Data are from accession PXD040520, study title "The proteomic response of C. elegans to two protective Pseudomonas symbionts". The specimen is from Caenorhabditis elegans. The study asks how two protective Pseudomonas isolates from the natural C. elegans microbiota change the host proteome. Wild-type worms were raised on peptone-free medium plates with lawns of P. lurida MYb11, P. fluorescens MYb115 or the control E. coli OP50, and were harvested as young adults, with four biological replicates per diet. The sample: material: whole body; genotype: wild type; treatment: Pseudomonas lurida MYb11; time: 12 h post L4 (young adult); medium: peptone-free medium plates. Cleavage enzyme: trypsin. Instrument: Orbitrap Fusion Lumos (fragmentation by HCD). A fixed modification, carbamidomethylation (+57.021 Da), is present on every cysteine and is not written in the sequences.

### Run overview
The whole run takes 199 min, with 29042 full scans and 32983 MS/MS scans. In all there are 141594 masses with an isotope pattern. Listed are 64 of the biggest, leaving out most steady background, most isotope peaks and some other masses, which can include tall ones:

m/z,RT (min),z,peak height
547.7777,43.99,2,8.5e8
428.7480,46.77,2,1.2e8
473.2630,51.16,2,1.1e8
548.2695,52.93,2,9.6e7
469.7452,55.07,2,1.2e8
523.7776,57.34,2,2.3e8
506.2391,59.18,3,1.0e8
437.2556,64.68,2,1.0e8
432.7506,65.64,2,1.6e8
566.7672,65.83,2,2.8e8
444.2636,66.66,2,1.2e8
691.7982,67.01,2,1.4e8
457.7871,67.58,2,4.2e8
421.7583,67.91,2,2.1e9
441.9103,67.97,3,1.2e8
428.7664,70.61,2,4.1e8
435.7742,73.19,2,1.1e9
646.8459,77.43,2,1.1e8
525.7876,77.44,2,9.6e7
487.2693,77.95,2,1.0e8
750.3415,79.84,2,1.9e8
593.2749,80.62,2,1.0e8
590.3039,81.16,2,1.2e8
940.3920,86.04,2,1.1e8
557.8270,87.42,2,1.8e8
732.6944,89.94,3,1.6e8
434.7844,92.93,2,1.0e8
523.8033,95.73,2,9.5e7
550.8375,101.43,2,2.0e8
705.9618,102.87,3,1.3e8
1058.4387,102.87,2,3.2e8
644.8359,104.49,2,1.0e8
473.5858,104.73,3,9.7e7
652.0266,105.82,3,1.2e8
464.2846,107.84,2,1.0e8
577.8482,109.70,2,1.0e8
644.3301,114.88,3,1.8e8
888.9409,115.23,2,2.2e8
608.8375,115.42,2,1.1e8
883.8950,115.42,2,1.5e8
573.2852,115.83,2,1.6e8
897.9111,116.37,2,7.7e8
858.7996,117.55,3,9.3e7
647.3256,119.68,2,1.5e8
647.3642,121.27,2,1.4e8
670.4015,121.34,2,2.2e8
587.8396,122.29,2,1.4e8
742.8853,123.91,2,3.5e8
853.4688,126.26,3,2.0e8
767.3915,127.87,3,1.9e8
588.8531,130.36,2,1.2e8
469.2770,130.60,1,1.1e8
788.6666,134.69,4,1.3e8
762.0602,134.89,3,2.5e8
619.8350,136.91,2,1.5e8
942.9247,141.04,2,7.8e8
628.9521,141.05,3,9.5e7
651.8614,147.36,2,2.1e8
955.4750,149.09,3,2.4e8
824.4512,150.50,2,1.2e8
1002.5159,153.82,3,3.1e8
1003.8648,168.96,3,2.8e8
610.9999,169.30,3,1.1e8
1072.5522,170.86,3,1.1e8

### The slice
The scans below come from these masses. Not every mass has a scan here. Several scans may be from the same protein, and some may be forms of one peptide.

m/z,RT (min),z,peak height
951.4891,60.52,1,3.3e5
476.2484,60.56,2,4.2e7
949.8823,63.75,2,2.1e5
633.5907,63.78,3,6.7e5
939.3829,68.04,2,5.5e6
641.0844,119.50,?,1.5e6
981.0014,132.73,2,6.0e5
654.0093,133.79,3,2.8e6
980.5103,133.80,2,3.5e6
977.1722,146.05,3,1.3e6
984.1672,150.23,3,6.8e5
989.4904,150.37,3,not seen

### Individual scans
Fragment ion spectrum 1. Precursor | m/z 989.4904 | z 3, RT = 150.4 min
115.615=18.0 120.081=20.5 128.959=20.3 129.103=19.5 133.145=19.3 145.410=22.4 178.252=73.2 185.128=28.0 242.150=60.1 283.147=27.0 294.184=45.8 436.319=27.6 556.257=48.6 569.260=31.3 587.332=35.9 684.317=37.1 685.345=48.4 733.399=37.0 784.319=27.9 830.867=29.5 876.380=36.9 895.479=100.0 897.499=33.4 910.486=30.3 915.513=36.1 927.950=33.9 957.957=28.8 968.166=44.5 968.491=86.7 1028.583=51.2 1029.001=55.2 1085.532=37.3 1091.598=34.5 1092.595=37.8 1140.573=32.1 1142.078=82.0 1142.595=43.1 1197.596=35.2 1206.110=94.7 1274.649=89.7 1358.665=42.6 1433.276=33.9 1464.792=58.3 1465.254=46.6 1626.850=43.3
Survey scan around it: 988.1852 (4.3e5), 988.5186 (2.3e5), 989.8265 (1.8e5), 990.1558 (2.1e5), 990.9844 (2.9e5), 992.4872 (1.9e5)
Best candidate: M(+15.99)SALHQIIYTQPEWSVLSQIGNQLR and a potassium ion in place of a proton (+37.956 Da), position not fixed by the fragments
Certainty: toss-up
Alternative assignments: none
Protein: Vitellogenin-6 (vit-6, P18948), if the peptide is right
Ion assignments: 1206.11 is y20^2, 1274.65 is y21^2, 1142.08 is y19^2, 1029.00 is y17^2, 1028.58 is y9, 556.26 is b5, 968.17 is parent-64^3, 1085.53 is y18^2, 684.32 is b6, 733.40 is b7-64, 915.51 is y8, 587.33 is y5, 1197.60 is y20-17^2, 897.50 is y8-18, 910.49 is b8

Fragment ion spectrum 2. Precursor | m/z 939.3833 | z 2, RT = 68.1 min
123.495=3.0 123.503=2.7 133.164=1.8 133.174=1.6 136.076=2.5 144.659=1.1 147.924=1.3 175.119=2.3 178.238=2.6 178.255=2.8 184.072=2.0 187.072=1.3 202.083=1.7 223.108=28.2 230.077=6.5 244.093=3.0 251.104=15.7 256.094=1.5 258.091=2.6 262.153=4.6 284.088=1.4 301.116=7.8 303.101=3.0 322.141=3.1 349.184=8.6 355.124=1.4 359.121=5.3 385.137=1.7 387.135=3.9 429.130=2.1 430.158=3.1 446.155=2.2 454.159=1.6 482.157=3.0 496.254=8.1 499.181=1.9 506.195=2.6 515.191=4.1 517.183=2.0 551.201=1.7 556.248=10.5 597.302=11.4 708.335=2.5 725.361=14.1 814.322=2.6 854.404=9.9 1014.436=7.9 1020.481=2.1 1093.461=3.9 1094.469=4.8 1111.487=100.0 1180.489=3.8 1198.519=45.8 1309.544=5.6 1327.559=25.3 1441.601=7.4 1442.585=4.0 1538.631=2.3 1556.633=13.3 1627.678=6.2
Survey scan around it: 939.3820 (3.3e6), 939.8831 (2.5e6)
Best candidate: SYANN(+0.98)ESPCEQTFSSR
Certainty: toss-up
Alternative assignments: SYAN(+0.98)NESPCEQTFSSR - toss-up
The site of the modification is ambiguous.
Protein: Vitellogenin-6 (vit-6, P18948)
Ion assignments (top candidate): 1111.49 is y9, 1198.52 is y10, 223.11 is a2, 1327.56 is y11, 251.10 is b2, 725.36 is y6, 1556.63 is y13, 597.30 is y5, 556.25 is y9^2, 854.40 is y7, 349.18 is y3, 496.25 is y4, 1014.44 is y8, 301.12 is int. ANN(+0.98), 230.08 is int. NN(+0.98), 1627.68 is y14, 1309.54 is y11-18, 359.12 is int. NN(+0.98)E, 1094.47 is y9-17, 262.15 is y2, 515.19 is int. PCEQ, 1442.59 is y12, 387.14 is int. PCE, 430.16 is int. ANN(+0.98)E, 322.14 is b3, 258.09 is int. PC, 708.34 is y6-17, 136.08 is imm(Y), 175.12 is y1, 1538.63 is y13-18, 446.16 is int. NN(+0.98)ES, 202.08 is int. NN(+0.98)-28

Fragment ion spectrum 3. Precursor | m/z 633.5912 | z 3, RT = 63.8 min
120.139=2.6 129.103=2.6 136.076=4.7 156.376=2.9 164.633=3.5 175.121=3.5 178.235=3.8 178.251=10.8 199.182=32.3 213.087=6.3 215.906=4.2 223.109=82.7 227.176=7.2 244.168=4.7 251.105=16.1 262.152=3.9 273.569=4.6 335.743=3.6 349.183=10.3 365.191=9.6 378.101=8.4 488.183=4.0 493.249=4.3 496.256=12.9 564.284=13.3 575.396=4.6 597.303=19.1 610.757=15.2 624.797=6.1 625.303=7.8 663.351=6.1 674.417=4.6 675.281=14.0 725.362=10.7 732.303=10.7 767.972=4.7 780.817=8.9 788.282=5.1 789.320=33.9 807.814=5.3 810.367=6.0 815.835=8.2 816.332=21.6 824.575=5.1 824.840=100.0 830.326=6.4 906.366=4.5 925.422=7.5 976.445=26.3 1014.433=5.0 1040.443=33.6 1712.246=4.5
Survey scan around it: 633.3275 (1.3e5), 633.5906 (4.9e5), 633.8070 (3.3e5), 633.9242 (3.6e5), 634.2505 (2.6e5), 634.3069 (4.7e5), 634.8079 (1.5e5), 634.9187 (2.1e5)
Best candidate: SYANNESPCEQTFSSR, carrying a sodium ion in place of a proton (+21.982 Da) at an undetermined site
Certainty: very likely
Alternative assignments: none
Protein: Vitellogenin-6 (vit-6, P18948)
Ion assignments: 824.84 is y14^2, 223.11 is a2, 789.32 is y13^2, 816.33 is y14-17^2, 597.30 is y5, 251.11 is b2, 675.28 is y11^2, 496.26 is y4, 725.36 is y6, 732.30 is y12^2, 349.18 is y3, 780.82 is y13-17^2, 815.84 is y14-18^2, 788.28 is b7, 1014.43 is y8, 136.08 is imm(Y), 906.37 is y15^2, 262.15 is y2, 175.12 is y1

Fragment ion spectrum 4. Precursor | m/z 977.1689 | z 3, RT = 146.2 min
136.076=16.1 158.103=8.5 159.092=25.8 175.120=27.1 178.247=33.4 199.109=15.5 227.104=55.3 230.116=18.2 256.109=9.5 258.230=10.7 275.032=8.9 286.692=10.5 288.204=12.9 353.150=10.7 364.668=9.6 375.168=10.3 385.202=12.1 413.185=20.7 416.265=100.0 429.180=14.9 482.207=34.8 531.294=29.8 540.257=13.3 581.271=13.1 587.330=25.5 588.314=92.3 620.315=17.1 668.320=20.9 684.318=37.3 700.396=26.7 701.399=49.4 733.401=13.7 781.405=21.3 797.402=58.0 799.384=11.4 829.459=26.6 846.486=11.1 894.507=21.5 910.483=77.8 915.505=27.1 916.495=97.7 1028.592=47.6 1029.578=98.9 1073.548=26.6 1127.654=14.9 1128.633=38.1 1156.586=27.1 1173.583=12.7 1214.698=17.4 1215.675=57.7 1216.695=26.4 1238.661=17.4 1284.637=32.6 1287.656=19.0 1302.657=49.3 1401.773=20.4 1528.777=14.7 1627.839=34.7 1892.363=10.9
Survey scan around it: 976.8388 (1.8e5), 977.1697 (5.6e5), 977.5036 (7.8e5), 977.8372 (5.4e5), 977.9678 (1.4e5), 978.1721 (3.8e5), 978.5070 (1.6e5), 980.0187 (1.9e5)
Best candidate: M(+15.99)SALHQIIYTQPEWSVLSQIGN(+0.98)QLR
Certainty: near certain
Alternative assignments: none
Protein: Vitellogenin-6 (vit-6, P18948)
Ion assignments: 416.27 is y3, 1029.58 is y9, 916.50 is y8, 588.31 is y5, 910.48 is b8, 797.40 is b7, 1215.68 is y11, 227.10 is int. PE, 701.40 is y6, 1302.66 is b11, 1128.63 is y10, 684.32 is b6, 1627.84 is y14, 1284.64 is b11-18, 531.29 is y4, 1156.59 is b10-18, 175.12 is y1, 1073.55 is b9, 829.46 is y7, 159.09 is imm(W), 413.19 is int. PEW, 1401.77 is y12, 230.12 is int. TQ, 1238.66 is b11-64, 620.32 is b6-64, 136.08 is imm(Y), 199.11 is int. PE-28, 1528.78 is b13, 733.40 is b7-64, 288.20 is y2, 846.49 is b8-64

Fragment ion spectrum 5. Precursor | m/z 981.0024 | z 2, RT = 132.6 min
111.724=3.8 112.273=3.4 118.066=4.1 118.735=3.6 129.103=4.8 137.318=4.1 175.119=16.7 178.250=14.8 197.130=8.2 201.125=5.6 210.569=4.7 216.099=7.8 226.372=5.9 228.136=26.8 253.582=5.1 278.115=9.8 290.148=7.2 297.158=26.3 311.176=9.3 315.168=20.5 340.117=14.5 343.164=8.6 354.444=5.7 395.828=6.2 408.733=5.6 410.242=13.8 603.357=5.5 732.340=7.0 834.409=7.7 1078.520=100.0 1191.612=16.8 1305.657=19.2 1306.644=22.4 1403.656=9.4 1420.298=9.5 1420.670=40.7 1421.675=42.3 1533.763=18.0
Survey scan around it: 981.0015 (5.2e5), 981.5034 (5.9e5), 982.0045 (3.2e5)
Best candidate: VQSLLN(+0.98)NIPFSSQEIDR
Certainty: toss-up
Alternative assignments: VQSLLNN(+0.98)IPFSSQEIDR - toss-up
The site of the modification is ambiguous.
Protein: Vitellogenin-6 (vit-6, P18948)
Ion assignments (top candidate): 1078.52 is y9, 1421.68 is y12 M+1, 1420.67 is y12, 228.14 is b2, 297.16 is b3-18, 315.17 is b3, 1305.66 is y11, 1533.76 is y13, 1191.61 is y10, 175.12 is y1, 410.24 is b4-18, 1403.66 is y12-17, 343.16 is int. LN(+0.98)N, 216.10 is int. QS, 834.41 is y7, 290.15 is y2, 201.13 is int. SL

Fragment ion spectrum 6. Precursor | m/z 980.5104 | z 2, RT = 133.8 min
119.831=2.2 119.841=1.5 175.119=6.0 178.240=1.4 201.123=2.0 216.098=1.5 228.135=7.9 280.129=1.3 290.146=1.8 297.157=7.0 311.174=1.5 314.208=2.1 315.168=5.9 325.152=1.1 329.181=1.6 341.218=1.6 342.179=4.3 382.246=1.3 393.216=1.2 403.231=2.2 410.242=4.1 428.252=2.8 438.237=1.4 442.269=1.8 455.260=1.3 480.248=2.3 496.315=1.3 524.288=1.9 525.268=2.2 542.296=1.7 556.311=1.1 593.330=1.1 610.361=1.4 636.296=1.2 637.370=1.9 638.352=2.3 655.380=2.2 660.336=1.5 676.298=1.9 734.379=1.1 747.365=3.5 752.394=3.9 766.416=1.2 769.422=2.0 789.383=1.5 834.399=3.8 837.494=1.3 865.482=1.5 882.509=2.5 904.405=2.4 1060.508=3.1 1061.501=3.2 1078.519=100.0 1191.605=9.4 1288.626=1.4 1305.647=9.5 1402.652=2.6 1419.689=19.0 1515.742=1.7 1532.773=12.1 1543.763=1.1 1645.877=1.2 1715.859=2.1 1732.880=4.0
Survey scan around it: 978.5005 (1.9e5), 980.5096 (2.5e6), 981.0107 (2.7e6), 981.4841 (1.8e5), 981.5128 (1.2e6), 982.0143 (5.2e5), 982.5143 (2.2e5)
Best candidate: VQSLLNNIPFSSQEIDR
Certainty: near certain
Alternative assignments: none
Protein: Vitellogenin-6 (vit-6, P18948)
Ion assignments: 1078.52 is y9, 1419.69 is y12, 1532.77 is y13, 1305.65 is y11, 1191.61 is y10, 228.14 is b2, 297.16 is b3-18, 175.12 is y1, 315.17 is b3, 342.18 is int. LNN, 410.24 is b4-18, 1732.88 is y15, 752.39 is b7-17, 834.40 is y7, 747.37 is y6, 1061.50 is y9-17, 1060.51 is y9-18, 428.25 is b4, 1402.65 is y12-17, 882.51 is b8, 638.35 is b6-17, 655.38 is b6, 403.23 is y3, 314.21 is int. SLL, 1715.86 is y15-17, 201.12 is int. SL, 769.42 is b7, 637.37 is b6-18, 676.30 is int. PFSSQE, 442.27 is int. QSLL, 290.15 is y2, 1515.74 is y13-17, 329.18 is int. QSL, 341.22 is int. LLN, 216.10 is int. QS, 660.34 is y5, 311.17 is int. QSL-18, 865.48 is b8-17, 1288.63 is y11-17, 455.26 is int. LLNN

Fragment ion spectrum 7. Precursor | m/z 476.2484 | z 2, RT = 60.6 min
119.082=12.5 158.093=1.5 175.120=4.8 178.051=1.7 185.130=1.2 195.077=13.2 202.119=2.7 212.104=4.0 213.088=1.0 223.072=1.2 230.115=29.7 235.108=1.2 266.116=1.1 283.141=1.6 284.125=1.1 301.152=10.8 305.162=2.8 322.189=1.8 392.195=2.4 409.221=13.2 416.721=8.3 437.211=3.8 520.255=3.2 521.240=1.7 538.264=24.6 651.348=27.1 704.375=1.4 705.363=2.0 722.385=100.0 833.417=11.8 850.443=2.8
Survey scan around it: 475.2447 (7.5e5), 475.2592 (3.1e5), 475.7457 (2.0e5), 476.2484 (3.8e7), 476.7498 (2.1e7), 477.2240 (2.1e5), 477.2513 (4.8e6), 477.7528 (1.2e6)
Best candidate: TQAIESFR
Certainty: near certain
Alternative assignments: none
Protein: Vitellogenin-6 (vit-6, P18948)
Ion assignments: 722.39 is y6, 230.12 is b2, 651.35 is y5, 538.26 is y4, 409.22 is y3, 833.42 is y7-17, 301.15 is b3, 416.72 is y7-18^2, 175.12 is y1, 212.10 is b2-18, 520.26 is y4-18, 305.16 is y2-17, 850.44 is y7, 202.12 is a2, 392.20 is y3-17, 705.36 is y6-17, 322.19 is y2, 521.24 is y4-17, 283.14 is b3-18, 158.09 is y1-17, 704.38 is y6-18, 185.13 is int. AI, 235.11 is int. SF, 284.13 is b3-17, 213.09 is b2-17

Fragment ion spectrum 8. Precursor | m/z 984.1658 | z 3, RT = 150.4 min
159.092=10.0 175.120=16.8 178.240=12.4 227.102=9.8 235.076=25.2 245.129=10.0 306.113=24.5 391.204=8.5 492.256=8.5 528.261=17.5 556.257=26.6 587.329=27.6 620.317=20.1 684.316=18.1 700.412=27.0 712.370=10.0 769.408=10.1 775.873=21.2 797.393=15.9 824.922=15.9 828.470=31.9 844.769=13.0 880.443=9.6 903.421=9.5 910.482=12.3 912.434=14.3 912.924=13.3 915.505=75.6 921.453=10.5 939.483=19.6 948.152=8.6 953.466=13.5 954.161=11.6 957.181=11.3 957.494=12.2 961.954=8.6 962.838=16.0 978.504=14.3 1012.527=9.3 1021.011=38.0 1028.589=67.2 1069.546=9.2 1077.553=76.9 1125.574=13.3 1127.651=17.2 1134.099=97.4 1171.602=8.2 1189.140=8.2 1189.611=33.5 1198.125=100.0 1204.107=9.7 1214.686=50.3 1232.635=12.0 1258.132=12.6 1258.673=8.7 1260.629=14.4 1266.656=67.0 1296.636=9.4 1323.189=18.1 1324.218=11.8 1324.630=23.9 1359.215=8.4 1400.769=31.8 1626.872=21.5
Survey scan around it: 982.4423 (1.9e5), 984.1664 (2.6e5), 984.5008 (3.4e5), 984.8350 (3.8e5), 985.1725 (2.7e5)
Compared with scan 4, the neutral mass is about 20.99 Da heavier. Shared peaks include that scan's b6, b7, b8 and y1.
Best candidate: M(+15.99)SALHQIIYTQPEWSVLSQIGNQLR + a sodium ion in place of a proton (+21.982 Da) (site open)
Certainty: very likely
Alternative assignments: none
Protein: Vitellogenin-6 (vit-6, P18948)
Ion assignments: 1198.13 is y20^2, 1134.10 is y19^2, 1077.55 is y18^2, 915.51 is y8, 1028.59 is y9, 1266.66 is y21^2, 1214.69 is y11, 1021.01 is y17^2, 1189.61 is y20-17^2, 828.47 is y7, 1400.77 is y12, 587.33 is y5, 700.41 is y6, 556.26 is b5, 235.08 is b2, 306.11 is b3, 775.87 is b13^2, 620.32 is b6-64, 939.48 is y16^2, 1323.19 is y22^2, 684.32 is b6, 528.26 is a5, 1127.65 is y10, 175.12 is y1, 962.84 is parent-64^3, 824.92 is y14^2, 797.39 is b7, 978.50 is parent-17^3, 912.43 is b15^2, 1125.57 is y19-17^2, 1258.13 is y21-17^2, 910.48 is b8, 769.41 is a7, 159.09 is imm(W), 880.44 is y15-17^2, 903.42 is b15-18^2, 961.95 is b16^2, 492.26 is b5-64

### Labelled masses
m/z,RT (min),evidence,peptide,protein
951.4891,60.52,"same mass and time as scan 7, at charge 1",TQAIESFR,vit-6
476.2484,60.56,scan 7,TQAIESFR,vit-6
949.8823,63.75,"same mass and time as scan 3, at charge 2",SYANNESPCEQTFSSR with a sodium ion in place of a proton (+21.982 Da); the site is not settled,vit-6
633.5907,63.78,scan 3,"SYANNESPCEQTFSSR, carrying a sodium ion in place of a proton (+21.982 Da) at an undetermined site",vit-6
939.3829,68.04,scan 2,SYANN(+0.98)ESPCEQTFSSR (site uncertain),vit-6
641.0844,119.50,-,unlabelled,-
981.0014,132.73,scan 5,VQSLLN(+0.98)NIPFSSQEIDR (site uncertain),vit-6
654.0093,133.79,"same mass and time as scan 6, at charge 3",VQSLLNNIPFSSQEIDR,vit-6
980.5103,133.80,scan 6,VQSLLNNIPFSSQEIDR,vit-6
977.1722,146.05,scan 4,M(+15.99)SALHQIIYTQPEWSVLSQIGN(+0.98)QLR,vit-6
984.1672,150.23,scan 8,M(+15.99)SALHQIIYTQPEWSVLSQIGNQLR with a sodium ion in place of a proton (+21.982 Da) (unlocalised),vit-6
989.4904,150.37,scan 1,M(+15.99)SALHQIIYTQPEWSVLSQIGNQLR + a potassium ion in place of a proton (+37.956 Da) (site open) (only a guess),"vit-6, if the peptide is right"

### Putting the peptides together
- Scans 2, 3, 4, 5, 6, 7 and 8: 4 peptides of Vitellogenin-6 (vit-6, P18948). These scans cover residues 570-577, 606-630 and 647-679 of its 1651 residues. Scan 1 may belong here too.